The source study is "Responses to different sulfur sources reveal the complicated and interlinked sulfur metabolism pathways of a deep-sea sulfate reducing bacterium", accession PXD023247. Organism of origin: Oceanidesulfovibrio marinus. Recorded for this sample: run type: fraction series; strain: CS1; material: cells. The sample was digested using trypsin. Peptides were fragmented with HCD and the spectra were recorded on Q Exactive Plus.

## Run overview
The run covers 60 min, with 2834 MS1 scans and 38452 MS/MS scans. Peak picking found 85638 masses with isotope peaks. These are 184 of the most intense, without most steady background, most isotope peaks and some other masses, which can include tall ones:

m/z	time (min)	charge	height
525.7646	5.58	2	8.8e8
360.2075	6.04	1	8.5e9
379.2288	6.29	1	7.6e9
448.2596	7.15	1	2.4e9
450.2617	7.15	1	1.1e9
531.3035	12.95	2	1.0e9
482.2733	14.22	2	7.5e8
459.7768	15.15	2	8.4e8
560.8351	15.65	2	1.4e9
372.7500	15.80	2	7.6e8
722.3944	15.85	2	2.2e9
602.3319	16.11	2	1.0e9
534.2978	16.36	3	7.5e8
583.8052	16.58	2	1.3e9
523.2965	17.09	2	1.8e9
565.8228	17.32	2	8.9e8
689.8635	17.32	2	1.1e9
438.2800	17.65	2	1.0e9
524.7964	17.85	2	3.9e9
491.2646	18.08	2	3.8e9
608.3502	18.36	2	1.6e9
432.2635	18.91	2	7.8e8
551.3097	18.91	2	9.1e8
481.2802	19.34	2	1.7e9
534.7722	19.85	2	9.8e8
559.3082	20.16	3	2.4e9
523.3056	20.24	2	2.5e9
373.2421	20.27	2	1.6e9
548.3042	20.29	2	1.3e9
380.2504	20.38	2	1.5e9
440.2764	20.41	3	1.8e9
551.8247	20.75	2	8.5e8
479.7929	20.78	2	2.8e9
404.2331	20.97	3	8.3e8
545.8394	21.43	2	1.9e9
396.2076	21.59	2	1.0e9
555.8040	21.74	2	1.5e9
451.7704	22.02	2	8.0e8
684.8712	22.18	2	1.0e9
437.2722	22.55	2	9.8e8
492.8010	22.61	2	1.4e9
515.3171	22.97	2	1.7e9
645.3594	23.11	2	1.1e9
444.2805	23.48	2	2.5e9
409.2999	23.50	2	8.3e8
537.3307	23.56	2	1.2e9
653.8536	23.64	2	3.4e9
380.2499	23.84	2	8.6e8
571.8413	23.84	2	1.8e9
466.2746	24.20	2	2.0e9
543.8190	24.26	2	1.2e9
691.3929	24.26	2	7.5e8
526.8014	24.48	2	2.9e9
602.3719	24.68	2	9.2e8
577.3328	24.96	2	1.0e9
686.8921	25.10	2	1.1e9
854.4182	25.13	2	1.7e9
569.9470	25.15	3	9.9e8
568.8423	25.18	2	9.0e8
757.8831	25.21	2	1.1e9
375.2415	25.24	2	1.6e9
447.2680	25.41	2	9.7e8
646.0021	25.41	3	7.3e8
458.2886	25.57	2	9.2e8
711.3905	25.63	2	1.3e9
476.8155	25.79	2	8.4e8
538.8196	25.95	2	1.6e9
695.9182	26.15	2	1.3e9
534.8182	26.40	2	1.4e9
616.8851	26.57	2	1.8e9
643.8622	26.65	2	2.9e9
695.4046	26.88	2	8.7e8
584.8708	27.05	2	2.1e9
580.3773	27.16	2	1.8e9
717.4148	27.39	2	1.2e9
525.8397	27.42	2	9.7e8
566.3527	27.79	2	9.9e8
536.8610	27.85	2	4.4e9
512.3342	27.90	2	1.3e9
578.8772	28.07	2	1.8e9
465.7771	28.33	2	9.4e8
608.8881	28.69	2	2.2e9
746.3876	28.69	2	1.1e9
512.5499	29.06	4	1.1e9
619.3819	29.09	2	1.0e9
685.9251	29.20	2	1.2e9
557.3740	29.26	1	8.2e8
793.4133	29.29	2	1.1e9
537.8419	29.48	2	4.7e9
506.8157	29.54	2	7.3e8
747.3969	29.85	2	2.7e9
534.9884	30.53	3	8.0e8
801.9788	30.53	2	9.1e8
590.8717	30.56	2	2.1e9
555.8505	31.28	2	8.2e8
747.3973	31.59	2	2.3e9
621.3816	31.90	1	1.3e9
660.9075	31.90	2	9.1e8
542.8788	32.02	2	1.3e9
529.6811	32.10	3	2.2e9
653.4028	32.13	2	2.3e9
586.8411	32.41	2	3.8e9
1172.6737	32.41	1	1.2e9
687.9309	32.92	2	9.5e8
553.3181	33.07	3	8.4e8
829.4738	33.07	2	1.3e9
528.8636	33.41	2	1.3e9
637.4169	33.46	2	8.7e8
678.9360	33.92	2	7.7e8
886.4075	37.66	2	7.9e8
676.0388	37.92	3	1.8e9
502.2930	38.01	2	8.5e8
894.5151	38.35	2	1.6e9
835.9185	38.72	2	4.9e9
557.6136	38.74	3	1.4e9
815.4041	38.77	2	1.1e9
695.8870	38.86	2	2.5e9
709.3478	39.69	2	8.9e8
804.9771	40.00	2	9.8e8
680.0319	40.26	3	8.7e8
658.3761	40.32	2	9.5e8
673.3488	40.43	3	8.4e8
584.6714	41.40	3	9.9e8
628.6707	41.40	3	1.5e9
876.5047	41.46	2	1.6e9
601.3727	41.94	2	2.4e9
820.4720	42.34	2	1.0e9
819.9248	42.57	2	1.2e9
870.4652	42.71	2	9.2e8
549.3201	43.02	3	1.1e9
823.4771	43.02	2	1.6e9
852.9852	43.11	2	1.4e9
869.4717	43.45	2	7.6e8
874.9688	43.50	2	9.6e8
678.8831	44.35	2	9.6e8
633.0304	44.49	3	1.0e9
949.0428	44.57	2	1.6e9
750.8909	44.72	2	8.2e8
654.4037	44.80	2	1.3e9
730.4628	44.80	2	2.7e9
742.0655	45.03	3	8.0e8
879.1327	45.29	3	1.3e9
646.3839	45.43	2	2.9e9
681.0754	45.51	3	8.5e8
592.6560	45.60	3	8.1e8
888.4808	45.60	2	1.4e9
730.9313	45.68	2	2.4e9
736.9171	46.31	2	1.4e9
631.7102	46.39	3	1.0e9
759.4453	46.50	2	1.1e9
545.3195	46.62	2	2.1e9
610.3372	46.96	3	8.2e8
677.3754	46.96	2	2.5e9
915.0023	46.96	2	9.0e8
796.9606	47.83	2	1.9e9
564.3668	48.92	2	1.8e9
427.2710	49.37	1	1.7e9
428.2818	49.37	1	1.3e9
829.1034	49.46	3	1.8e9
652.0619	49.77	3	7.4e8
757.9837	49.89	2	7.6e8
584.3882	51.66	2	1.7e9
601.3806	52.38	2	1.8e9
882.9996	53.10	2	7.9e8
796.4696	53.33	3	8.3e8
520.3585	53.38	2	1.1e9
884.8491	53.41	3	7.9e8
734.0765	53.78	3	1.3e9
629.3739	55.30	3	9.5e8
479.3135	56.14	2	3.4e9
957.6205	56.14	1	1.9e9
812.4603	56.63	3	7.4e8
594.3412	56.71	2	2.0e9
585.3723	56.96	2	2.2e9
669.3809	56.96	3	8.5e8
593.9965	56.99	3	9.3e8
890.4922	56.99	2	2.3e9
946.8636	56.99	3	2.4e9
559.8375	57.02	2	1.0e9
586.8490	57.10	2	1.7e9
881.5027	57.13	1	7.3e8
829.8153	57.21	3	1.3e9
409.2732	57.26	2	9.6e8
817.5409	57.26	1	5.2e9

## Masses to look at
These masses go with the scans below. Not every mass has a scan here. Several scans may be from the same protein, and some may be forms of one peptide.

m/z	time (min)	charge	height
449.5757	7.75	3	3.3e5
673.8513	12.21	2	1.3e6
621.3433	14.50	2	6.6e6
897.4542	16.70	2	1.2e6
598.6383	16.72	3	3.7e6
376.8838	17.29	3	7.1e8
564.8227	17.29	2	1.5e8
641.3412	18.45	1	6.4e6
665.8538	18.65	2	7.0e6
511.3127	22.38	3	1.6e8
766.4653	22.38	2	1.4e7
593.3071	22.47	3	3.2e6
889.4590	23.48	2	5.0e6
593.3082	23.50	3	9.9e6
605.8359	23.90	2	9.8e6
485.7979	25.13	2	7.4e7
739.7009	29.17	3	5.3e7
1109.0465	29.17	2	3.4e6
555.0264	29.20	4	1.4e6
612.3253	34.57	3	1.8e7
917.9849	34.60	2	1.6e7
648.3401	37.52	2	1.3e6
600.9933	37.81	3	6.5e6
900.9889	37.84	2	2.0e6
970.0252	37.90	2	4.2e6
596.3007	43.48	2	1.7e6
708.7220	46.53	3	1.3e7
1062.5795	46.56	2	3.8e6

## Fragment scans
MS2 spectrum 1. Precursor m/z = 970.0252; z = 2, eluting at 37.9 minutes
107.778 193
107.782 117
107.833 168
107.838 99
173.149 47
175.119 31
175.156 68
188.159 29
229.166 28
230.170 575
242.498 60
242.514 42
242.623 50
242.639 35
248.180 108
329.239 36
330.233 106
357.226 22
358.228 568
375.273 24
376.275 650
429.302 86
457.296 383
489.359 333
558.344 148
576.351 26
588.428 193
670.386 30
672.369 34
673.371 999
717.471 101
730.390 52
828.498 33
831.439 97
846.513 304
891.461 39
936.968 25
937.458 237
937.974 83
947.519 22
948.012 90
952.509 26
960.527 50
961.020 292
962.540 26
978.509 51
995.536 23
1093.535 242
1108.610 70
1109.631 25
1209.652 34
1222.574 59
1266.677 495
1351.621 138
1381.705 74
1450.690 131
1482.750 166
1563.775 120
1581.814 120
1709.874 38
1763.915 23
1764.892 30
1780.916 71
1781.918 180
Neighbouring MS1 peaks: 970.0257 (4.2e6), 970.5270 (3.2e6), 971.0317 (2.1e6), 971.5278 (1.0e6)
Peak assignments: 376.275 [y1 +K[TMT6plex]], 489.359 [y2 +L], 588.428 [y3 +V], 717.471 [y4 +E], 846.513 [y5 +E], 1108.610 [y7 +FD], 1209.652 [y8 +T], 1266.677 [y9 +G], 1381.705 [y10 +D], 1482.750 [y11 +T], 1581.814 [y12 +V], 358.228 [b1 +[TMT6plex]-Q], 457.296 [b2 +V], 558.344 [b3 +T], 673.371 [b4 +D], 730.390 [b5 +G], 831.439 [b6 +T], 978.509 [b7 +F], 1093.535 [b8 +D], 1222.574 [b9 +E], 1351.621 [b10 +E], 1450.690 [b11 +V], 1563.775 [b12 +L], 828.498 [y5-H2O], 330.233 [a1], 429.302 [a2], 961.020 [prec-H2O++], 230.170 [intact tag]
Proposed peptide: [TMT6plex]-QVTDGTFDEEVLK[TMT6plex] (prob. 0.99)
Protein: Thioredoxin (trxA, A0A6P1ZII2)

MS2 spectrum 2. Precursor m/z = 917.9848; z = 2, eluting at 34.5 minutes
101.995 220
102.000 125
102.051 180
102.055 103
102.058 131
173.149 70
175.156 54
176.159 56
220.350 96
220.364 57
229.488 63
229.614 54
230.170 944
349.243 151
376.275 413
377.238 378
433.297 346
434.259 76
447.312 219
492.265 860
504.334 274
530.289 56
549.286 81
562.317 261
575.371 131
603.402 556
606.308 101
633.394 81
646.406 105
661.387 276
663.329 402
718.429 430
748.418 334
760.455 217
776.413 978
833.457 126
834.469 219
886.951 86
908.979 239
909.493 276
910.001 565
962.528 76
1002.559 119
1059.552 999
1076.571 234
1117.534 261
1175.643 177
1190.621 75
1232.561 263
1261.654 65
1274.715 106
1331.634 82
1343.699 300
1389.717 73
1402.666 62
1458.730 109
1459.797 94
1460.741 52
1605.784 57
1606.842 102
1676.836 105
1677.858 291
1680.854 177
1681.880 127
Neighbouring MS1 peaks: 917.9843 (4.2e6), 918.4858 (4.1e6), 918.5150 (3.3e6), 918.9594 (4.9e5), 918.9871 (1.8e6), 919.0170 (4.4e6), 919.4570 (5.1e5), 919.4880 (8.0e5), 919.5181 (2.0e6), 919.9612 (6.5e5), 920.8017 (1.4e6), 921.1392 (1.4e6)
Peak assignments: 376.275 [y1 +K[TMT6plex]], 433.297 [y2 +G], 504.334 [y3 +A], 603.402 [y4 +V], 718.429 [y5 +D], 833.457 [y6 +D], 1059.552 [y8 +PE], 1343.699 [y12], 1458.730 [y13 +D], 377.238 [b1 +[TMT6plex]-F], 492.265 [b2 +D], 549.286 [b3 +G], 606.308 [b4 +G], 663.329 [b5 +G], 776.413 [b6 +I], 1117.534 [b9 +PED], 1232.561 [b10 +D], 1331.634 [b11 +V], 1402.666 [b12 +A], 349.243 [a1], 748.418 [a6], 908.979 [prec-H2O++], 102.055 [imm(E)], 230.170 [intact tag]
Proposed peptide: [TMT6plex]-FDGGGIPEDDVAGK[TMT6plex] (prob. 0.99)
Protein: Response regulator (E8L03_15860, A0ABX6NL02)
Another precursor seems to contribute: [TMT6plex]-FGQVVNQGMAQAK[TMT6plex] (2+, m/z 918.52): 434.259 [b2], 447.312 [y2], 562.317 [b3], 575.371 [y3], 646.406 [y4], 661.387 [b4], 760.455 [b5], 834.469 [y6], 962.528 [y7], 1002.559 [b7], 1076.571 [y8], 1175.643 [y9], 1190.621 [b9], 1261.654 [b10], 1274.715 [y10], 1389.717 [b11], 1460.741 [b12]

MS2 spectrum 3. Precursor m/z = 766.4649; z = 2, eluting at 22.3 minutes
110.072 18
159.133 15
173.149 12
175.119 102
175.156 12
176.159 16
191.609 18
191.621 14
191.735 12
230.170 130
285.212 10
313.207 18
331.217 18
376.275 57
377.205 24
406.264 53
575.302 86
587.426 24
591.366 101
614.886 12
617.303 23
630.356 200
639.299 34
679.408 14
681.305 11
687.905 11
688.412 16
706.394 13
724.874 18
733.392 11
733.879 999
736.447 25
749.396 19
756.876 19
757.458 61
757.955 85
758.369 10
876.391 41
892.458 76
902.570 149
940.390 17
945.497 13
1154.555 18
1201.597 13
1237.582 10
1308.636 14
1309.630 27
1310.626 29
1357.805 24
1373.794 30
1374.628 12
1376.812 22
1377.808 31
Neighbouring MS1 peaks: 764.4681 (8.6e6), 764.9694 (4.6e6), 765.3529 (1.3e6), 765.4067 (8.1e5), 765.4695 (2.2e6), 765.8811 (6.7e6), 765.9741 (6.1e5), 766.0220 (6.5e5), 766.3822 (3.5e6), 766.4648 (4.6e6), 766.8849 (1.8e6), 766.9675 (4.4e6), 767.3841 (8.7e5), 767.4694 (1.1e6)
Peak assignments: 175.119 [y1 +R], 630.356 [y6], 945.497 [y9 +ISD], 587.426 [b1 +[TMT6plex]-K[TMT6plex]], 902.570 [b4 +ISD], 614.886 [b8++], 1357.805 [b9 +E], 679.408 [b9++], 757.458 [prec-H2O++], 757.955 [prec-NH3++], 230.170 [intact tag]
Proposed peptide: [TMT6plex]-K[TMT6plex]ISDGIGVER (prob. 0.90)
Protein: Large ribosomal subunit protein bL19 (rplS, A0A6P1ZKP1)
Another precursor seems to contribute: [TMT6plex]-M[Oxidation]FDGEDSQK[TMT6plex] (2+, m/z 765.88): 376.275 [y1], 591.366 [y3], 639.299 [b3], 706.394 [y4], 892.458 [y6], 940.390 [b6], 1154.555 [y8]

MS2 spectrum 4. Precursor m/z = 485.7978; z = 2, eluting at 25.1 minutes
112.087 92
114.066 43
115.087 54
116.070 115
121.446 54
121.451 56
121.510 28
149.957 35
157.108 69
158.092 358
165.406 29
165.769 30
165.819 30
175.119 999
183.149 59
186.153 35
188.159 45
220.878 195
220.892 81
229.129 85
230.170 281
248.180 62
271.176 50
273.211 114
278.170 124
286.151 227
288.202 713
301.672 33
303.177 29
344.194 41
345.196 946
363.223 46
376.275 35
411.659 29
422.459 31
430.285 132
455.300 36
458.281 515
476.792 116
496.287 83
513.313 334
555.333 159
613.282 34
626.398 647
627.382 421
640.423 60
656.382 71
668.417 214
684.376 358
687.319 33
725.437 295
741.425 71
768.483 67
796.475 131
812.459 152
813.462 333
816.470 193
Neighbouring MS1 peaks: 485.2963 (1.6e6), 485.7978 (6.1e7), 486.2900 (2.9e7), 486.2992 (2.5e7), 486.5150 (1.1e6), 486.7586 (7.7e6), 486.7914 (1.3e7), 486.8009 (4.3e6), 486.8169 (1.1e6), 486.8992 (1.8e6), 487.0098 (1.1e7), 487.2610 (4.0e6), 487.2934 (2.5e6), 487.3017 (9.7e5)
Peak assignments: 175.119 [y1 +R], 303.177 [y3 +GA], 513.313 [y5 +PL], 626.398 [y6 +I], 345.196 [b1 +[TMT6plex]-D], 458.281 [b2 +I], 555.333 [b3 +P], 668.417 [b4 +L], 725.437 [b5 +G], 796.475 [b6 +A], 157.108 [y1-H2O], 158.092 [y1-NH3], 229.129 [y2-NH3], 286.151 [y3-NH3], 496.287 [y5-NH3], 430.285 [a2], 640.423 [a4], 768.483 [a6], 476.792 [prec-H2O++], 112.087 [imm(R-NH3)], 230.170 [intact tag]
Proposed peptide: [TMT6plex]-DIPLGAR (prob. 0.99)
Protein: Response regulator (E8L03_15860, A0ABX6NL02)

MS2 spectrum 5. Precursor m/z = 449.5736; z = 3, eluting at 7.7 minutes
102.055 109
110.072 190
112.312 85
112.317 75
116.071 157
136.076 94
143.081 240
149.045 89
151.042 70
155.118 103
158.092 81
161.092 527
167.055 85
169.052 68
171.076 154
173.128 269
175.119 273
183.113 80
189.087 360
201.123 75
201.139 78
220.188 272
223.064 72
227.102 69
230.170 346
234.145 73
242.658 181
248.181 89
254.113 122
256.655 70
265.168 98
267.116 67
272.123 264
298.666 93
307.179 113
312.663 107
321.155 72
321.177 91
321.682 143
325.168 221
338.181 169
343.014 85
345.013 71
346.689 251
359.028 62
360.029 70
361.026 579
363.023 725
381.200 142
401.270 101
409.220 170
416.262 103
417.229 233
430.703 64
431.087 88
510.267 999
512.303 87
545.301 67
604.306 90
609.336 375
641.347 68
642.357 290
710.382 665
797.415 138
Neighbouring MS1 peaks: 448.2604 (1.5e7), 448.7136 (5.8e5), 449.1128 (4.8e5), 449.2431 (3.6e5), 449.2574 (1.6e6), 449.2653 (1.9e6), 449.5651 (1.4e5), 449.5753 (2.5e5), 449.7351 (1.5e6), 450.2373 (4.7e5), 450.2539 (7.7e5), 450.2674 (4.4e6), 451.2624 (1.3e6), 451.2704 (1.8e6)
Peak assignments: 175.119 [y1 +R], 416.262 [y4 +VAA], 545.301 [y5 +E], 642.357 [y6 +P], 321.682 [y6++], 158.092 [y1-NH3], 512.303 [b3-CH4SO], 641.347 [b4-CH4SO], 102.055 [imm(E)], 230.170 [intact tag]
Proposed peptide: [TMT6plex]-AM[Oxidation]QEPEVAAR (prob. 0.85)
Protein: HAMP domain-containing protein (DQK91_09510, A0A6P1ZH01)

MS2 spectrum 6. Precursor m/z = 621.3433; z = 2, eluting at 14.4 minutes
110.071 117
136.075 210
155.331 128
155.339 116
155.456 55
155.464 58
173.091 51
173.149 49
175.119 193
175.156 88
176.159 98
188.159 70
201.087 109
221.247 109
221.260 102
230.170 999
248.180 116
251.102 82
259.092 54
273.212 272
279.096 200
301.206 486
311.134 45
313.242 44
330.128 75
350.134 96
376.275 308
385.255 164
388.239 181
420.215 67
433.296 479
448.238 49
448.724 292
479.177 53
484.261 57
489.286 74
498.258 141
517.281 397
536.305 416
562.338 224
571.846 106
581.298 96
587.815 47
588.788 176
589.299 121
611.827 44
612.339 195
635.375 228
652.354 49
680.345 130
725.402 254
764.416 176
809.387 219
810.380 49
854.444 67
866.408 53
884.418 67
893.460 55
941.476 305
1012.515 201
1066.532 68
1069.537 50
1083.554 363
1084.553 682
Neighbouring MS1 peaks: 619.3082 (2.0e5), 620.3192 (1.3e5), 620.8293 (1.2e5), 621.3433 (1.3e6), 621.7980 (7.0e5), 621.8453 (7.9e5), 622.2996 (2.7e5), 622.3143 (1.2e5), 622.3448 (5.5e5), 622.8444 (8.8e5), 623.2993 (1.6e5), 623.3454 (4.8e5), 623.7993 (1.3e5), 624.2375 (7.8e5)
Peak assignments: 376.275 [y1 +K[TMT6plex]], 433.296 [y2 +G], 562.338 [y3 +E], 725.402 [y4 +Y], 854.444 [y5 +E], 941.476 [y6 +S], 301.206 [b1 +[TMT6plex]-A], 388.239 [b2 +S], 517.281 [b3 +E], 680.345 [b4 +Y], 809.387 [b5 +E], 866.408 [b6 +G], 273.212 [a1], 489.286 [a3], 612.339 [prec-H2O++], 350.134 [int(YEG)], 479.177 [int(EYEG)], 136.075 [imm(Y)], 230.170 [intact tag]
Proposed peptide: [TMT6plex]-ASEYEGK[TMT6plex] (prob. 0.99)
Protein: Thioredoxin (trxA, A0A6P1ZII2)

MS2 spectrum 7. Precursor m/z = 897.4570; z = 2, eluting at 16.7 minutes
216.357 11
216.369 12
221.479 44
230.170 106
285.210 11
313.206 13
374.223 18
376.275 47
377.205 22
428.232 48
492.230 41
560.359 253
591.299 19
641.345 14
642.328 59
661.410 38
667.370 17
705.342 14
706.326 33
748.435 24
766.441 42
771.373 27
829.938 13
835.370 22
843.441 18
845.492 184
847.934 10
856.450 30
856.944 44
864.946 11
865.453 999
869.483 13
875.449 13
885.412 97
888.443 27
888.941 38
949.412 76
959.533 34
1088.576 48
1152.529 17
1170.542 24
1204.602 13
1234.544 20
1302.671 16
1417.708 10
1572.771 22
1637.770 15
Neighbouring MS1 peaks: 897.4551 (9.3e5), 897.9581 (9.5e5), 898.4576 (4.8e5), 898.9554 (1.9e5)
Peak assignments: 376.275 [y1 +K[TMT6plex]], 560.359 [y3 +PS], 661.410 [y4 +T], 748.435 [y5 +S], 845.492 [y6 +P], 959.533 [y7 +N], 1088.576 [y8 +E], 1302.671 [y10 +VD], 1417.708 [y11 +N[Deamidated]], 377.205 [b1 +[TMT6plex]-M[Oxidation]], 492.230 [b2 +N[Deamidated]], 591.299 [b3 +V], 706.326 [b4 +D], 835.370 [b5 +E], 949.412 [b6 +N], 1234.544 [b9 +PST], 428.232 [b2-CH4SO], 642.328 [b4-CH4SO], 771.373 [b5-CH4SO], 885.412 [b6-CH4SO], 1170.542 [b9-CH4SO], 865.453 [prec-CH4SO++], 888.443 [prec-H2O++], 888.941 [prec-NH3++], 230.170 [intact tag]
Proposed peptide: [TMT6plex]-M[Oxidation]N[Deamidated]VDENPSTPSK[TMT6plex] (prob. 0.99)
Protein: Thioredoxin (trxA, A0A6P1ZII2)

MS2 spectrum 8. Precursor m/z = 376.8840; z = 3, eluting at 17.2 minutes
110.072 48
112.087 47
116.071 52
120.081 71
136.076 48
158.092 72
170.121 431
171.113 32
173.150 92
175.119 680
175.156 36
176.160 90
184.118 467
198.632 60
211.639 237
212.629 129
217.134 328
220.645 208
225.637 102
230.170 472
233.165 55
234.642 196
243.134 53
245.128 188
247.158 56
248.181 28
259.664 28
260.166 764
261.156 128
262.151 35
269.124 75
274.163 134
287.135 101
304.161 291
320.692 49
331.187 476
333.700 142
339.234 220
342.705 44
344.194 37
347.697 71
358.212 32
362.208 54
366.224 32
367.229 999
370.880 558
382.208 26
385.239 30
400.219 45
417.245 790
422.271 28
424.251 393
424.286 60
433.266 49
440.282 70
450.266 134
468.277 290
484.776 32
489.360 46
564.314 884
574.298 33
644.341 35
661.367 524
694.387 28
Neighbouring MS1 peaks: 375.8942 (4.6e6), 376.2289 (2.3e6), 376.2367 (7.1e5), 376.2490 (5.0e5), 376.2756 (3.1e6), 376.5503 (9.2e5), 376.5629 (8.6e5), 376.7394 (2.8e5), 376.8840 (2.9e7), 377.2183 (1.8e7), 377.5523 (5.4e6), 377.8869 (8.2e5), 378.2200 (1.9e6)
Peak assignments: 175.119 [y1 +R], 304.161 [y2 +E], 417.245 [y3 +I], 564.314 [y4 +F], 661.367 [y5 +P], 331.187 [y5++], 367.229 [b1 +[TMT6plex]-H], 184.118 [b1++], 468.277 [b2 +T], 234.642 [b2++], 158.092 [y1-NH3], 287.135 [y2-NH3], 400.219 [y3-NH3], 644.341 [y5-NH3], 450.266 [b2-H2O], 225.637 [b2-H2O++], 274.163 [b3-H2O++], 694.387 [b4-H2O], 347.697 [b4-H2O++], 339.234 [a1], 440.282 [a2], 370.880 [prec-H2O+++], 217.134 [int(PF-CO)], 243.134 [int(IE)], 245.128 [int(PF)], 358.212 [int(PFI)], 110.072 [imm(H)], 112.087 [imm(R-NH3)], 120.081 [imm(F)], 230.170 [intact tag]
Proposed peptide: [TMT6plex]-HTPFIER (prob. 0.99)
Protein: Large ribosomal subunit protein bL19 (rplS, A0A6P1ZKP1)

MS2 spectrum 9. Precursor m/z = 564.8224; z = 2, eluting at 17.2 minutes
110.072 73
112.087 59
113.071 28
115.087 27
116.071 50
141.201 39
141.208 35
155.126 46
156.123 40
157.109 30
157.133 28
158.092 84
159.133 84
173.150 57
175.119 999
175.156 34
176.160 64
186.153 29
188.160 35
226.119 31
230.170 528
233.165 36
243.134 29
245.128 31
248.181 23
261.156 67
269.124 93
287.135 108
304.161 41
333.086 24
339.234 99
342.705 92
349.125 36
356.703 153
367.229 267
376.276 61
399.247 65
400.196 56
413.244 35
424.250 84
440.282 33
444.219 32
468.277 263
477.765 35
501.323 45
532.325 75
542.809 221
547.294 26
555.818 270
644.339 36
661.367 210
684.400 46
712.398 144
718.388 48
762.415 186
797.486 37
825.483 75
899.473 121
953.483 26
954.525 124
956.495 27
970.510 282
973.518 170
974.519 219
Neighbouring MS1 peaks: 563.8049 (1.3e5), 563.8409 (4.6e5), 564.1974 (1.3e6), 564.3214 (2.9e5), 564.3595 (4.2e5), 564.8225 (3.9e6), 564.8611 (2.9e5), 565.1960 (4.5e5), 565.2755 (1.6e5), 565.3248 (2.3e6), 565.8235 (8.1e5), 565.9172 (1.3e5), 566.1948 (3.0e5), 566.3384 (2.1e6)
Same neutral mass as scan 8, in a different charge state and at about the same time. The peaks in common include scan 8's b1, b2, y1, y2 and y5.
Peak assignments: 175.119 [y1 +R], 304.161 [y2 +E], 661.367 [y5 +PFI], 762.415 [y6 +T], 367.229 [b1 +[TMT6plex]-H], 468.277 [b2 +T], 712.398 [b4 +PF], 356.703 [b4++], 825.483 [b5 +I], 413.244 [b5++], 954.525 [b6 +E], 477.765 [b6++], 157.109 [y1-H2O], 158.092 [y1-NH3], 287.135 [y2-NH3], 644.339 [y5-NH3], 339.234 [a1], 440.282 [a2], 684.400 [a4], 797.486 [a5], 555.818 [prec-H2O++], 243.134 [int(IE)], 245.128 [int(PF)], 110.072 [imm(H)], 112.087 [imm(R-NH3)], 230.170 [intact tag]
Proposed peptide: [TMT6plex]-HTPFIER (prob. 0.90)
Protein: Large ribosomal subunit protein bL19 (rplS, A0A6P1ZKP1)

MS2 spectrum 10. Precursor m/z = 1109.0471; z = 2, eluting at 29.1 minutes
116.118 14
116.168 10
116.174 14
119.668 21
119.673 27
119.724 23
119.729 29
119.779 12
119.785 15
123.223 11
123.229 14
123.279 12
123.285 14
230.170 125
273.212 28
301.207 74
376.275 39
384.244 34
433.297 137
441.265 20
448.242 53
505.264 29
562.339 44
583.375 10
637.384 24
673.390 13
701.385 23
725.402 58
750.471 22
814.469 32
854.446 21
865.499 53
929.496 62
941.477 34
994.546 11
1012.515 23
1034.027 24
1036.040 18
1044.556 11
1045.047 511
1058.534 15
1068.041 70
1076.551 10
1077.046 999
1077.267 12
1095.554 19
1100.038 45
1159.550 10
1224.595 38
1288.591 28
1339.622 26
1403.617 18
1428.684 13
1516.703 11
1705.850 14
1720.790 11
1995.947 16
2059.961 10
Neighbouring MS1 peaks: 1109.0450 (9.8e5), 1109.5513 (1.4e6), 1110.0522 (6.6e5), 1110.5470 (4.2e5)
Relative to scan 6, the neutral mass is about 975.41 Da heavier. Shared peaks include that scan's b1, y1, y2, y3, y4, y5 and y6.
Peak assignments: 376.275 [y1 +K[TMT6plex]], 433.297 [y2 +G], 562.339 [y3 +E], 725.402 [y4 +Y], 854.446 [y5 +E], 941.477 [y6 +S], 1012.515 [y7 +A], 1159.550 [y8 +M[Oxidation]], 1288.591 [y9 +E], 1403.617 [y10 +D], 1516.703 [y11 +I], 301.207 [b1 +[TMT6plex]-A], 448.242 [b2 +M[Oxidation]], 505.264 [b3 +G], 701.385 [b5 +PV], 814.469 [b6 +I], 929.496 [b7 +D], 1058.534 [b8 +E], 1095.554 [y8-CH4SO], 1224.595 [y9-CH4SO], 1339.622 [y10-CH4SO], 1705.850 [y14-CH4SO], 384.244 [b2-CH4SO], 441.265 [b3-CH4SO], 637.384 [b5-CH4SO], 750.471 [b6-CH4SO], 865.499 [b7-CH4SO], 994.546 [b8-CH4SO], 1428.684 [b12-CH4SO], 1720.790 [b14-CH4SO], 273.212 [a1], 673.390 [a5], 1077.046 [prec-CH4SO++], 1100.038 [prec-H2O++], 230.170 [intact tag]
Proposed peptide: [TMT6plex]-AM[Oxidation]GPVIDEM[Oxidation]ASEYEGK[TMT6plex] (prob. 0.99)
Protein: Thioredoxin (trxA, A0A6P1ZII2)

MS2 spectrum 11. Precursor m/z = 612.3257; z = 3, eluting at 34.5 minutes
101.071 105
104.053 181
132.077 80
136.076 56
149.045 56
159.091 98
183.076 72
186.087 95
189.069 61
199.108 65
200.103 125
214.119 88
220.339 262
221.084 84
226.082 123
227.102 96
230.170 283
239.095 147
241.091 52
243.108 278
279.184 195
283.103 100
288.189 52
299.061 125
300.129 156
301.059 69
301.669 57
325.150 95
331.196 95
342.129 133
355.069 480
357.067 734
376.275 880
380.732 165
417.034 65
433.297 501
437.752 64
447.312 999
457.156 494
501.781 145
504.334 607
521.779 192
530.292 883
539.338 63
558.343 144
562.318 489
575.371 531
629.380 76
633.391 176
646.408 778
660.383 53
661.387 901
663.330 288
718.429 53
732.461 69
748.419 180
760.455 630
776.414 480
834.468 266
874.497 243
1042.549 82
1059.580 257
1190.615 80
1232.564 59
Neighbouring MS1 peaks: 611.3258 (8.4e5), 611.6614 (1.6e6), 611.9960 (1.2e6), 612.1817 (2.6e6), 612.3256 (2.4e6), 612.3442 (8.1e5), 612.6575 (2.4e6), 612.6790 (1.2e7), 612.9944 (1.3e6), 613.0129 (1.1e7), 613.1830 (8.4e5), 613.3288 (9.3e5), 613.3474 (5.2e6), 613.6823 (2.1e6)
Same neutral mass as scan 2, in a different charge state and at about the same time. Recurring here: scan 2's b5, b6, b10, y1, y2, y3 and y5.
Peak assignments: 376.275 [y1 +K[TMT6plex]], 433.297 [y2 +G], 504.334 [y3 +A], 718.429 [y5 +DV], 663.330 [b5], 776.414 [b6 +I], 1232.564 [b10], 748.419 [a6], 230.170 [intact tag]
Proposed peptide: [TMT6plex]-FDGGGIPEDDVAGK[TMT6plex] (prob. 0.99)
Protein: Response regulator (E8L03_15860, A0ABX6NL02)
Another precursor seems to contribute: [TMT6plex]-FGQVVNQGMAQAK[TMT6plex] (3+, m/z 612.68): 447.312 [y2], 562.318 [b3], 575.371 [y3], 646.408 [y4], 661.387 [b4], 760.455 [b5], 834.468 [y6], 874.497 [b6], 1059.580 [b8], 1190.615 [b9]

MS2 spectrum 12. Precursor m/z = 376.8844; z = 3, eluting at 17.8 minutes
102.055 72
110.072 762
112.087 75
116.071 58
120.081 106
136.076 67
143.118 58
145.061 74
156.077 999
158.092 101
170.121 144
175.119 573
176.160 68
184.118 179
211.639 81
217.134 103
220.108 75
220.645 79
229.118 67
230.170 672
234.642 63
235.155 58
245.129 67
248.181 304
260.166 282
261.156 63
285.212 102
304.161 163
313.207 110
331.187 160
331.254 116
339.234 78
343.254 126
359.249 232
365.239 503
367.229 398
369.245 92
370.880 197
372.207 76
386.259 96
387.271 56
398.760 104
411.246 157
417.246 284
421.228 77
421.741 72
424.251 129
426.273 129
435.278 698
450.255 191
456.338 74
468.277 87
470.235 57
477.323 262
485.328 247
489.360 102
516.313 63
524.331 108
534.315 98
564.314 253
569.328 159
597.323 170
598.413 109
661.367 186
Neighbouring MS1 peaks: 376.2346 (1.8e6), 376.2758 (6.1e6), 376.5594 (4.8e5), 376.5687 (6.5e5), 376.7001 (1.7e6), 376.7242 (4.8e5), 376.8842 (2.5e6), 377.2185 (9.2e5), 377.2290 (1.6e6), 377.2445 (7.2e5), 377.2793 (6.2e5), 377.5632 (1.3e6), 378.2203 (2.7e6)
The same neutral mass as scan 9, at another charge. Shared peaks include that scan's b1, b2, y1, y2 and y5.
Peak assignments: 175.119 [y1 +R], 304.161 [y2 +E], 417.246 [y3 +I], 564.314 [y4 +F], 661.367 [y5 +P], 331.187 [y5++], 367.229 [b1 +[TMT6plex]-H], 184.118 [b1++], 468.277 [b2 +T], 234.642 [b2++], 158.092 [y1-NH3], 339.234 [a1], 370.880 [prec-H2O+++], 102.055 [imm(E)], 110.072 [imm(H)], 112.087 [imm(R-NH3)], 120.081 [imm(F)], 230.170 [intact tag]
Proposed peptide: [TMT6plex]-HTPFIER (prob. 0.99)
Protein: Large ribosomal subunit protein bL19 (rplS, A0A6P1ZKP1)

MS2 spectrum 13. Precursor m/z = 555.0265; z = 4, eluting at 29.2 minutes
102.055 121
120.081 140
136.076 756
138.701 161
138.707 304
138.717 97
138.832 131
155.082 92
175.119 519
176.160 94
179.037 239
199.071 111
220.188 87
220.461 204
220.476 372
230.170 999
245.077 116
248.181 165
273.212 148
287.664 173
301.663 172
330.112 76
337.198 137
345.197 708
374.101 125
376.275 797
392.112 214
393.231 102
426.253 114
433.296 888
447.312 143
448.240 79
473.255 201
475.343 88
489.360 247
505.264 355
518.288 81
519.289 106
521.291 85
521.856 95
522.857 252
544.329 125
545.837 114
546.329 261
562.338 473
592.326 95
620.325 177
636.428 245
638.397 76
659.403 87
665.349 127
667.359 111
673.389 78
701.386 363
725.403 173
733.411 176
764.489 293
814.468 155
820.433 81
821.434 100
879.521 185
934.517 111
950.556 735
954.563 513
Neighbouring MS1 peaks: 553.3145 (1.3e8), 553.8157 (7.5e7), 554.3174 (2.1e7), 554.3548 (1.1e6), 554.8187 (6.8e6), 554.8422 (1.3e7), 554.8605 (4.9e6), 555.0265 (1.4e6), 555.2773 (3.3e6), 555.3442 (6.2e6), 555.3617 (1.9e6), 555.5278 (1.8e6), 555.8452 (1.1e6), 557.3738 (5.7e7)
Same neutral mass as scan 10, in a different charge state and at about the same time. Recurring here: scan 10's b2, b3, b5, b6, y1, y2, y3 and y4.
Peak assignments: 376.275 [y1 +K[TMT6plex]], 433.296 [y2 +G], 562.338 [y3 +E], 725.403 [y4 +Y], 448.240 [b2 +[TMT6plex]-AM[Oxidation]], 505.264 [b3 +G], 701.386 [b5 +PV], 814.468 [b6 +I], 544.329 [y3-H2O], 273.212 [a1], 673.389 [a5], 374.101 [int(DEM[Oxidation]-H2O)], 392.112 [int(DEM[Oxidation])], 102.055 [imm(E)], 136.076 [imm(Y)], 230.170 [intact tag]
Proposed peptide: [TMT6plex]-AM[Oxidation]GPVIDEM[Oxidation]ASEYEGK[TMT6plex] (prob. 0.99)
Protein: Thioredoxin (trxA, A0A6P1ZII2)

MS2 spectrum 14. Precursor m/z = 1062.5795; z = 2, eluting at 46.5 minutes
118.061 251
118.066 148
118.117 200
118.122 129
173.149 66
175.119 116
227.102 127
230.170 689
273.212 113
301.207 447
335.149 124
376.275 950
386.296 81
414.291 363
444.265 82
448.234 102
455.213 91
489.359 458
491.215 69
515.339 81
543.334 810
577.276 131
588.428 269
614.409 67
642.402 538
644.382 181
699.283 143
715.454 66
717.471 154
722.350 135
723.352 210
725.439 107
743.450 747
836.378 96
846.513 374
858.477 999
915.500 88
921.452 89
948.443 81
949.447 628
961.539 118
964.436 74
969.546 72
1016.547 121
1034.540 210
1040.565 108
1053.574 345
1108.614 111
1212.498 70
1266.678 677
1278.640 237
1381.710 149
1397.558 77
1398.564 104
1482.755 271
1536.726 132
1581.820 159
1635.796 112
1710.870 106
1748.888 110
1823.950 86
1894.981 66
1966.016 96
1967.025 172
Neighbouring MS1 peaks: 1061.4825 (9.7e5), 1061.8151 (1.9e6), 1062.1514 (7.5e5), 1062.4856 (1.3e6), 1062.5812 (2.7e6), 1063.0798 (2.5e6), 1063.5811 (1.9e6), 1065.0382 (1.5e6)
Against scan 1, this peptide measures about 185.11 Da heavier. Recurring here: scan 1's y3, y4, y5, y7, y9, y10, y11 and y12. Moved by the same mass: that scan's b1 to 543.334 (b3 here), b2 to 642.402 (b4 here), b3 to 743.450 (b5 here), b4 to 858.477 (b6 here), b5 to 915.500 (b7 here).
Peak assignments: 376.275 [y1 +K[TMT6plex]], 489.359 [y2 +L], 588.428 [y3 +V], 717.471 [y4 +E], 846.513 [y5 +E], 961.539 [y6 +D], 1108.614 [y7 +F], 1266.678 [y9 +GT], 1381.710 [y10 +D], 1482.755 [y11 +T], 1581.820 [y12 +V], 1710.870 [y13 +Q[Deamidated]], 1823.950 [y14 +L], 301.207 [b1 +[TMT6plex]-A], 414.291 [b2 +L], 543.334 [b3 +Q[Deamidated]], 642.402 [b4 +V], 743.450 [b5 +T], 858.477 [b6 +D], 915.500 [b7 +G], 1016.547 [b8 +T], 1278.640 [b10 +FD], 1536.726 [b12 +EE], 1635.796 [b13 +V], 1748.888 [b14 +L], 725.439 [b5-H2O], 273.212 [a1], 386.296 [a2], 515.339 [a3], 614.409 [a4], 715.454 [a5], 1053.574 [prec-H2O++], 230.170 [intact tag]
Proposed peptide: [TMT6plex]-ALQ[Deamidated]VTDGTFDEEVLK[TMT6plex] (prob. 0.99)
Protein: Thioredoxin (trxA, A0A6P1ZII2)

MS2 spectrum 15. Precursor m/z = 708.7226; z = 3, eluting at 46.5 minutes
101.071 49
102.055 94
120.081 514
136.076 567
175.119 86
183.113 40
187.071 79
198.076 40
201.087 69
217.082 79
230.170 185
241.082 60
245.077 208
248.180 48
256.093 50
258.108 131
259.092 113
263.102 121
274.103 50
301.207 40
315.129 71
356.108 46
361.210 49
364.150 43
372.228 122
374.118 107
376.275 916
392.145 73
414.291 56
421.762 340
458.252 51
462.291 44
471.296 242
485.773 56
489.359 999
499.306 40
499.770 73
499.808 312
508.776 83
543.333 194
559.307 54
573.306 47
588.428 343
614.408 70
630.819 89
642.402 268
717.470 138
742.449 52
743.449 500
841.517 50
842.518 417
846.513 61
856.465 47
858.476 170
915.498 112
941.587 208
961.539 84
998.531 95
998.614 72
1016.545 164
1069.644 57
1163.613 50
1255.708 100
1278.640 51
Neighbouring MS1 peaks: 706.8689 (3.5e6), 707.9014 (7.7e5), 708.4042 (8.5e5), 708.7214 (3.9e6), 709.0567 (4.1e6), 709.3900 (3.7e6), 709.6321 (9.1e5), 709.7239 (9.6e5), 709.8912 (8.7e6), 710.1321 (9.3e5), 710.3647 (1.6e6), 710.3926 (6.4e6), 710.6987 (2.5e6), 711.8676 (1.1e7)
The same neutral mass as scan 14, at another charge and at about the same time. Recurring here: that scan's b8, b10, y1, y2, y3, y4, y5 and y6.
Peak assignments: 376.275 [y1 +K[TMT6plex]], 489.359 [y2 +L], 588.428 [y3 +V], 717.470 [y4 +E], 846.513 [y5 +E], 961.539 [y6 +D], 301.207 [b1 +[TMT6plex]-A], 414.291 [b2 +L], 543.333 [b3 +Q[Deamidated]], 642.402 [b4 +V], 743.449 [b5 +T], 858.476 [b6 +D], 915.498 [b7 +G], 1016.545 [b8 +T], 1163.613 [b9 +F], 1278.640 [b10 +D], 998.531 [b8-H2O], 614.408 [a4], 217.082 [int(TD)], 241.082 [int(EE-H2O)], 245.077 [int(DE)], 256.093 [int(TDG-H2O)], 259.092 [int(EE)], 263.102 [int(FD)], 274.103 [int(TDG)], 356.108 [int(DEE-H2O)], 364.150 [int(TFD)], 374.118 [int(DEE)], 392.145 [int(FDE)], 102.055 [imm(E)], 120.081 [imm(F)], 230.170 [intact tag]
Proposed peptide: [TMT6plex]-ALQ[Deamidated]VTDGTFDEEVLK[TMT6plex] (prob. 0.99)
Protein: Thioredoxin (trxA, A0A6P1ZII2)

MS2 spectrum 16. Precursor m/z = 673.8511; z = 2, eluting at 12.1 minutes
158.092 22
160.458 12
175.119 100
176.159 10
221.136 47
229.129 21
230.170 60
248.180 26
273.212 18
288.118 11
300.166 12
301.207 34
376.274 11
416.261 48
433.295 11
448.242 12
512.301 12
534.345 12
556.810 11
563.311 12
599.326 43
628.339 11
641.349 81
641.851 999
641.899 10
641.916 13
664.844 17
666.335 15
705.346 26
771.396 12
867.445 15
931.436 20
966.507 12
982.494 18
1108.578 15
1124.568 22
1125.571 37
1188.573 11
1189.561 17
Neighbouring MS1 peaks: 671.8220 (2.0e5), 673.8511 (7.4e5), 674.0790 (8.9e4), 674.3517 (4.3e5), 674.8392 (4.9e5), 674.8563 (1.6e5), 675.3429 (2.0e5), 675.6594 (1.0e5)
Peak assignments: 175.119 [y1 +R], 416.261 [y4 +VAA], 771.396 [y7 +EPE], 301.207 [b1 +[TMT6plex]-A], 448.242 [b2 +M[Oxidation]], 705.346 [b4 +QE], 931.436 [b6 +PE], 158.092 [y1-NH3], 229.129 [y2-NH3], 300.166 [y3-NH3], 982.494 [y9-CH4SO], 512.301 [b3-CH4SO], 641.349 [b4-CH4SO], 867.445 [b6-CH4SO], 966.507 [b7-CH4SO], 1108.578 [b9-CH4SO], 273.212 [a1], 641.851 [prec-CH4SO++], 664.844 [prec-H2O++], 230.170 [intact tag]
Proposed peptide: [TMT6plex]-AM[Oxidation]QEPEVAAR (prob. 0.99)
Protein: HAMP domain-containing protein (DQK91_09510, A0A6P1ZH01)

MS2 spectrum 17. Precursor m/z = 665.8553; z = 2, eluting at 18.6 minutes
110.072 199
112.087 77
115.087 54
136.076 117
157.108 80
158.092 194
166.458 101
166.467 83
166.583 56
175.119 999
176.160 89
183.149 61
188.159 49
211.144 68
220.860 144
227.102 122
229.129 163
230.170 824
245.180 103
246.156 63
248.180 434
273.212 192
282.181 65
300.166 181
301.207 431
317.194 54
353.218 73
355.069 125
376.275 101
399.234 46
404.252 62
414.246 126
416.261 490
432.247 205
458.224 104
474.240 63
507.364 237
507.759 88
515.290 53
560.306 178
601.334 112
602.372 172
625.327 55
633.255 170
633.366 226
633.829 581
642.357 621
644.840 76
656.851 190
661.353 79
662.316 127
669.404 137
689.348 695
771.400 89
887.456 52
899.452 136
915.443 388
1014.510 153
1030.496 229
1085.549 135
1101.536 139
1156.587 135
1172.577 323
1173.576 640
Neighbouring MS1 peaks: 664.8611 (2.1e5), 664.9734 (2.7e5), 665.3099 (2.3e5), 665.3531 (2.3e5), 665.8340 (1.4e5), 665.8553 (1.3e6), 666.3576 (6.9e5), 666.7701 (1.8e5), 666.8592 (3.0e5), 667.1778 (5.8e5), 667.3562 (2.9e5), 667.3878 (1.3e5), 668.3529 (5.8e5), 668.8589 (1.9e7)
Relative to scan 16, this peptide measures about 15.99 Da lighter. Recurring here: scan 16's b1, y1, y4 and y7. Moved by the same mass: that scan's b2 to 432.247, b4 to 689.348, b6 to 915.443.
Peak assignments: 175.119 [y1 +R], 246.156 [y2 +A], 317.194 [y3 +A], 416.261 [y4 +V], 642.357 [y6 +PE], 771.400 [y7 +E], 899.452 [y8 +Q], 1030.496 [y9 +M], 301.207 [b1 +[TMT6plex]-A], 432.247 [b2 +M], 560.306 [b3 +Q], 689.348 [b4 +E], 915.443 [b6 +PE], 1014.510 [b7 +V], 1085.549 [b8 +A], 1156.587 [b9 +A], 157.108 [y1-H2O], 158.092 [y1-NH3], 229.129 [y2-NH3], 300.166 [y3-NH3], 399.234 [y4-NH3], 625.327 [y6-NH3], 273.212 [a1], 404.252 [a2], 661.353 [a4], 656.851 [prec-H2O++], 227.102 [int(EP)], 112.087 [imm(R-NH3)], 230.170 [intact tag]
Proposed peptide: [TMT6plex]-AMQEPEVAAR (prob. 0.99)
Protein: HAMP domain-containing protein (DQK91_09510, A0A6P1ZH01)

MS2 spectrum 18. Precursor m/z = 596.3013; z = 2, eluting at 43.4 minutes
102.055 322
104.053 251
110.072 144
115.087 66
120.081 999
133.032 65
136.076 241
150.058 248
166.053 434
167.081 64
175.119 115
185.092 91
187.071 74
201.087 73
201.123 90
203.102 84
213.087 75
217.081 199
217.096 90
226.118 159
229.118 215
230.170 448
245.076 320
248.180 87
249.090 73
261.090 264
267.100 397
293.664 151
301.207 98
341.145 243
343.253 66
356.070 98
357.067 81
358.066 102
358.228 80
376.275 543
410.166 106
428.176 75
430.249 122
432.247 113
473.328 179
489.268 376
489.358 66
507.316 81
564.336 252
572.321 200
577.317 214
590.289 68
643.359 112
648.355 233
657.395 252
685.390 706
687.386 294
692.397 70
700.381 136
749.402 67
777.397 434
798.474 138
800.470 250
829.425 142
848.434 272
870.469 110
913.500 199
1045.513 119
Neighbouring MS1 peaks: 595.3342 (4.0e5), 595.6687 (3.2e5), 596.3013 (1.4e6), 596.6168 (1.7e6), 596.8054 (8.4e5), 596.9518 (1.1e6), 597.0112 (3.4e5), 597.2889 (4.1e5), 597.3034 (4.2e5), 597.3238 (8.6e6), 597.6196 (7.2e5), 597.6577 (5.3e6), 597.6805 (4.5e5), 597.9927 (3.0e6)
Peak assignments: 150.058 [y1 +M], 301.207 [b1 +[TMT6plex]-A], 432.247 [b2 +M], 489.268 [b3 +G], 685.390 [b5 +PV], 798.474 [b6 +I], 913.500 [b7 +D], 261.090 [y2-H2O], 657.395 [a5], 102.055 [imm(E)], 104.053 [imm(M)], 230.170 [intact tag]
Proposed peptide: [TMT6plex]-AMGPVIDEM (prob. 0.99)
Protein: Thioredoxin (trxA, A0A6P1ZII2)

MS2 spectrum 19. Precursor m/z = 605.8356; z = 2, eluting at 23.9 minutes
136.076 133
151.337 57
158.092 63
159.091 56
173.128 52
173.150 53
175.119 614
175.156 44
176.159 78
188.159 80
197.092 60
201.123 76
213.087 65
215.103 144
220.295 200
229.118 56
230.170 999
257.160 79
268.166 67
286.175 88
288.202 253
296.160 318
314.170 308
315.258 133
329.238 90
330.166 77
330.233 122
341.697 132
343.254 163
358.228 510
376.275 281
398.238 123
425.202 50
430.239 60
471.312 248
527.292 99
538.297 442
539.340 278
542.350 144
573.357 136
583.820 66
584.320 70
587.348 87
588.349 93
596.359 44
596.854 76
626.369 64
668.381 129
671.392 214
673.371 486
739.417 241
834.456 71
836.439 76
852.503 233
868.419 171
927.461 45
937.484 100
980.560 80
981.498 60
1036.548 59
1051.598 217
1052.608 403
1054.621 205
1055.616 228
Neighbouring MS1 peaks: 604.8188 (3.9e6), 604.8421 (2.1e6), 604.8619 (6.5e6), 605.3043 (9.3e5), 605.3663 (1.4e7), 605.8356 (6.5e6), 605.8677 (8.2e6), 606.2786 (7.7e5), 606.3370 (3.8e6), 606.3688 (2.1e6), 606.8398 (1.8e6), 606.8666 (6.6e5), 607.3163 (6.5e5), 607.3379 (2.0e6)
Peak assignments: 175.119 [y1 +R], 538.297 [y4 +YTV], 868.419 [y8], 343.254 [b1 +[TMT6plex]-I], 673.371 [b5], 836.439 [b6 +Y], 937.484 [b7 +T], 1036.548 [b8 +V], 158.092 [y1-NH3], 257.160 [y2-NH3], 315.258 [a1], 136.076 [imm(Y)], 230.170 [intact tag]
Proposed peptide: [TMT6plex]-ISAGDYTVR (prob. 0.99)
Protein: HAMP domain-containing protein (DQK91_09510, A0A6P1ZH01)

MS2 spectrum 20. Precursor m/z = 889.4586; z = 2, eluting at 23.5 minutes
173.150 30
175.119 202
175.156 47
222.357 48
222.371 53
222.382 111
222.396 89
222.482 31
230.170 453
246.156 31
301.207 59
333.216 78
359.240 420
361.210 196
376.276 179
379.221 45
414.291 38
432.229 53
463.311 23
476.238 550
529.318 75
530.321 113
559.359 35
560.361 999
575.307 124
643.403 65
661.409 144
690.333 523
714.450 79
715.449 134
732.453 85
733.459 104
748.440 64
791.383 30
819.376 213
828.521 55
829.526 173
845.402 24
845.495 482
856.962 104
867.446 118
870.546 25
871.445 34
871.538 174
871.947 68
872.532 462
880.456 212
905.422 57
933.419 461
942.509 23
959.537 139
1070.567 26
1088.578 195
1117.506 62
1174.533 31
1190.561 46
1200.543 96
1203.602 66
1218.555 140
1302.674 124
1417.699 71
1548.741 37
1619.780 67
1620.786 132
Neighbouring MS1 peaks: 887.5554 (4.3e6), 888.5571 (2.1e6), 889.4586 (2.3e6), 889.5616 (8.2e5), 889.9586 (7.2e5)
Compared with scan 7, the neutral mass is about 16.00 Da lighter. Shared peaks include that scan's y3, y4, y5, y6, y7, y8, y10 and y11. Moved by the same mass: that scan's b1 to 361.210, b2 to 476.238, b3 to 575.307, b4 to 690.333, b5 to 819.376.
Peak assignments: 376.276 [y1 +K[TMT6plex]], 463.311 [y2 +S], 560.361 [y3 +P], 661.409 [y4 +T], 748.440 [y5 +S], 845.495 [y6 +P], 959.537 [y7 +N], 1088.578 [y8 +E], 1203.602 [y9 +D], 1302.674 [y10 +V], 1417.699 [y11 +N[Deamidated]], 361.210 [b1 +[TMT6plex]-M], 476.238 [b2 +N[Deamidated]], 575.307 [b3 +V], 690.333 [b4 +D], 819.376 [b5 +E], 933.419 [b6 +N], 1117.506 [b8 +PS], 1218.555 [b9 +T], 643.403 [y4-H2O], 942.509 [y7-NH3], 1070.567 [y8-H2O], 1200.543 [b9-H2O], 333.216 [a1], 791.383 [a5], 905.422 [a6], 1190.561 [a9], 880.456 [prec-H2O++], 230.170 [intact tag]
Proposed peptide: [TMT6plex]-MN[Deamidated]VDENPSTPSK[TMT6plex] (prob. 0.99)
Protein: Thioredoxin (trxA, A0A6P1ZII2)

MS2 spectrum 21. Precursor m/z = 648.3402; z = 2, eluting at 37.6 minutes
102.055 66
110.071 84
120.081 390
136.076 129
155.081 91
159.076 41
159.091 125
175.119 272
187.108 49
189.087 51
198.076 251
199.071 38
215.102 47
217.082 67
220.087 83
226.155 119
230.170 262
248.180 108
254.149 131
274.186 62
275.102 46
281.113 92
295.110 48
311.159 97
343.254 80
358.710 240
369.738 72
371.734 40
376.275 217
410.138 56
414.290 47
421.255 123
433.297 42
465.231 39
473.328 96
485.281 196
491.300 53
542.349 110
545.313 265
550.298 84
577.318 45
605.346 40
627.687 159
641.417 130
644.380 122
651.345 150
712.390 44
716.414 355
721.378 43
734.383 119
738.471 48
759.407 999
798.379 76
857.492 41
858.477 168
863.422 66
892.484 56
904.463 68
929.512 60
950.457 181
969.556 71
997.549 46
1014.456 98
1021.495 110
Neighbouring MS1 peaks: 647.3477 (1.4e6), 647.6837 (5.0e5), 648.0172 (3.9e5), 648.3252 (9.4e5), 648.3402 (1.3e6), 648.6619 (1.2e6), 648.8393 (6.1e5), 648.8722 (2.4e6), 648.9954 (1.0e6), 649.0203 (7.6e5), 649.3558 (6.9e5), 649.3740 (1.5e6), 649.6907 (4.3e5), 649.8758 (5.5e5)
Peak assignments: 281.113 [y2 +FD], 414.290 [b2 +[TMT6plex]-AL], 542.349 [b3 +Q], 641.417 [b4 +V], 857.492 [b6 +TD], 997.549 [b8-H2O], 120.081 [imm(F)], 230.170 [intact tag]
Proposed peptide: [TMT6plex]-ALQVTDGTFD (prob. 0.70)
Protein: Thioredoxin (trxA, A0A6P1ZII2), if the peptide is right

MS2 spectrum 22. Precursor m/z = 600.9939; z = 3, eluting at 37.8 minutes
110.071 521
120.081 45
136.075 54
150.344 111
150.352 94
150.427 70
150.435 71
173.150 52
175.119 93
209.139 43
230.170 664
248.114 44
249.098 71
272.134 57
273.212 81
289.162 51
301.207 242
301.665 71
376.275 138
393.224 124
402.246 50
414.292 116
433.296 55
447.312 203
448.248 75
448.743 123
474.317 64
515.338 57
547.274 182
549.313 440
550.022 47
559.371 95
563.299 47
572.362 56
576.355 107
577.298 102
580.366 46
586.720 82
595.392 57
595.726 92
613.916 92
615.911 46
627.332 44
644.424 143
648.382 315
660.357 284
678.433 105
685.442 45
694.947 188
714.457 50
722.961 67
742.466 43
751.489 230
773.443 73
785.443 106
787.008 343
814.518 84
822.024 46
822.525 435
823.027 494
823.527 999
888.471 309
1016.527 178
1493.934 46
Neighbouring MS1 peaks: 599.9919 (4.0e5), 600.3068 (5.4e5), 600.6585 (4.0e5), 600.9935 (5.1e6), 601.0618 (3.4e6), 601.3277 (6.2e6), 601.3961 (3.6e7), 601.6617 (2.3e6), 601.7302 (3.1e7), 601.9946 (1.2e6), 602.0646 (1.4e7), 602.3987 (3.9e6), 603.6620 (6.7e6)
Peak assignments: 175.119 [y1 +R], 289.162 [y2 +N], 402.246 [y3 +I], 549.313 [y4 +F], 648.382 [y5 +V], 785.443 [y6 +H], 393.224 [y6++], 547.274 [b3 +[TMT6plex]-EGM], 660.357 [b4 +I], 773.443 [b5 +L], 888.471 [b6 +D], 1016.527 [b7 +Q], 577.298 [b8++ +H], 272.134 [y2-NH3], 448.743 [y7-NH3++], 110.071 [imm(H)], 120.081 [imm(F)], 230.170 [intact tag]
Proposed peptide: [TMT6plex]-EGMILDQHVFINR (prob. 0.99)
Protein: Response regulator (E8L03_15860, A0ABX6NL02)

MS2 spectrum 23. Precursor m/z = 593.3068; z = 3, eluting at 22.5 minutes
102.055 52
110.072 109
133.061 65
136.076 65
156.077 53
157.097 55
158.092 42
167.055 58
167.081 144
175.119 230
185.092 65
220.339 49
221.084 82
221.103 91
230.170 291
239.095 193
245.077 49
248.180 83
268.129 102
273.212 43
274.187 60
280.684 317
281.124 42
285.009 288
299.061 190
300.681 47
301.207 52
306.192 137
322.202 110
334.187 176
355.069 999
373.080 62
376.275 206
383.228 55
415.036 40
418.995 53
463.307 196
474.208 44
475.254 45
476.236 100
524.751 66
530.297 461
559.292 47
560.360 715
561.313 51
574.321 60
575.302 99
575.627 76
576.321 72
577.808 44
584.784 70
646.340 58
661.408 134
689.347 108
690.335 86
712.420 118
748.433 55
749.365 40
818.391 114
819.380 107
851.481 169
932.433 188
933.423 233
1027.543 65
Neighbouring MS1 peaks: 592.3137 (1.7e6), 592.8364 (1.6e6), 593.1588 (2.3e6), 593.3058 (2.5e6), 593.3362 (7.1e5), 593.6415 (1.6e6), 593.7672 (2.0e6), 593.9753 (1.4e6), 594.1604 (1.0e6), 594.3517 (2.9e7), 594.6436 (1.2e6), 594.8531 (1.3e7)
Same neutral mass as scan 20, at another charge. A modification may sit on another residue here, which would move the fragments between the two sites. Shared peaks include scan 20's b6, y1, y2, y3, y4 and y5.
Peak assignments: 376.275 [y1 +K[TMT6plex]], 463.307 [y2 +S], 560.360 [y3 +P], 280.684 [y3++], 661.408 [y4 +T], 748.433 [y5 +S], 475.254 [b2 +[TMT6plex]-MN], 574.321 [b3 +V], 689.347 [b4 +D], 818.391 [b5 +E], 933.423 [b6 +N[Deamidated]], 322.202 [y4-H2O++], 102.055 [imm(E)], 230.170 [intact tag]
Proposed peptide: [TMT6plex]-MNVDEN[Deamidated]PSTPSK[TMT6plex] (prob. 0.75); [TMT6plex]-MN[Deamidated]VDENPSTPSK[TMT6plex] (prob. 0.15)
Positional isomers that this scan does not fully resolve.
Protein: Thioredoxin (trxA, A0A6P1ZII2)

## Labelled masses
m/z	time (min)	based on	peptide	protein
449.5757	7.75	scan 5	[TMT6plex]-AM[Oxidation]QEPEVAAR	HAMP domain-containing protein (A0A6P1ZH01)
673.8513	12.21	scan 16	[TMT6plex]-AM[Oxidation]QEPEVAAR	HAMP domain-containing protein (A0A6P1ZH01)
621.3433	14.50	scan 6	[TMT6plex]-ASEYEGK[TMT6plex]	trxA
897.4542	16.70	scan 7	[TMT6plex]-M[Oxidation]N[Deamidated]VDENPSTPSK[TMT6plex]	trxA
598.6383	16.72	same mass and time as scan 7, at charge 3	[TMT6plex]-M[Oxidation]N[Deamidated]VDENPSTPSK[TMT6plex]	trxA
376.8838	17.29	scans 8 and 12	[TMT6plex]-HTPFIER	rplS
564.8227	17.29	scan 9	[TMT6plex]-HTPFIER	rplS
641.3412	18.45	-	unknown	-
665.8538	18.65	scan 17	[TMT6plex]-AMQEPEVAAR	HAMP domain-containing protein (A0A6P1ZH01)
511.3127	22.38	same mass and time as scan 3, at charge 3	[TMT6plex]-K[TMT6plex]ISDGIGVER	rplS
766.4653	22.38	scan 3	[TMT6plex]-K[TMT6plex]ISDGIGVER	rplS
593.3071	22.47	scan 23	[TMT6plex]-MNVDEN[Deamidated]PSTPSK[TMT6plex] (site uncertain)	trxA
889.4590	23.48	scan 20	[TMT6plex]-MN[Deamidated]VDENPSTPSK[TMT6plex]	trxA
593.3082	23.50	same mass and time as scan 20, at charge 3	[TMT6plex]-MN[Deamidated]VDENPSTPSK[TMT6plex]	trxA
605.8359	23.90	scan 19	[TMT6plex]-ISAGDYTVR	HAMP domain-containing protein (A0A6P1ZH01)
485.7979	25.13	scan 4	[TMT6plex]-DIPLGAR	Response regulator (A0ABX6NL02)
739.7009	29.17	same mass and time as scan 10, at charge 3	[TMT6plex]-AM[Oxidation]GPVIDEM[Oxidation]ASEYEGK[TMT6plex]	trxA
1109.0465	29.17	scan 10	[TMT6plex]-AM[Oxidation]GPVIDEM[Oxidation]ASEYEGK[TMT6plex]	trxA
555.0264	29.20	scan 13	[TMT6plex]-AM[Oxidation]GPVIDEM[Oxidation]ASEYEGK[TMT6plex]	trxA
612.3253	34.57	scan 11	[TMT6plex]-FDGGGIPEDDVAGK[TMT6plex]	Response regulator (A0ABX6NL02)
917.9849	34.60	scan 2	[TMT6plex]-FDGGGIPEDDVAGK[TMT6plex]	Response regulator (A0ABX6NL02)
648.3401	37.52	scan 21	[TMT6plex]-ALQVTDGTFD (uncertain)	trxA, if the peptide is right
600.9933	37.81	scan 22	[TMT6plex]-EGMILDQHVFINR	Response regulator (A0ABX6NL02)
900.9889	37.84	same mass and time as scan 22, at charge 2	[TMT6plex]-EGMILDQHVFINR	Response regulator (A0ABX6NL02)
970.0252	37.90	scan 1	[TMT6plex]-QVTDGTFDEEVLK[TMT6plex]	trxA
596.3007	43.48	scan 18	[TMT6plex]-AMGPVIDEM	trxA
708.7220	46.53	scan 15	[TMT6plex]-ALQ[Deamidated]VTDGTFDEEVLK[TMT6plex]	trxA
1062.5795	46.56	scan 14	[TMT6plex]-ALQ[Deamidated]VTDGTFDEEVLK[TMT6plex]	trxA

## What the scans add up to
- Scans 1, 6, 7, 10, 13, 14, 15, 18, 20 and 23: 6 peptides of Thioredoxin (trxA, A0A6P1ZII2). These scans cover residues 2-16, 35-50 and 56-67 of its 106 residues. Scan 21 may belong here too.
- Scans 2, 4, 11 and 22: 3 peptides of Response regulator (E8L03_15860, A0ABX6NL02). These scans cover residues 248-268 and 330-342 of its 406 residues.
- Scans 3, 8, 9 and 12: 2 peptides of Large ribosomal subunit protein bL19 (rplS, A0A6P1ZKP1). These scans cover residues 62-71 and 76-82 of its 119 residues.
- Scans 5, 16, 17 and 19: 2 peptides of HAMP domain-containing protein (DQK91_09510, A0A6P1ZH01). These scans cover residues 88-97 and 374-382 of its 661 residues.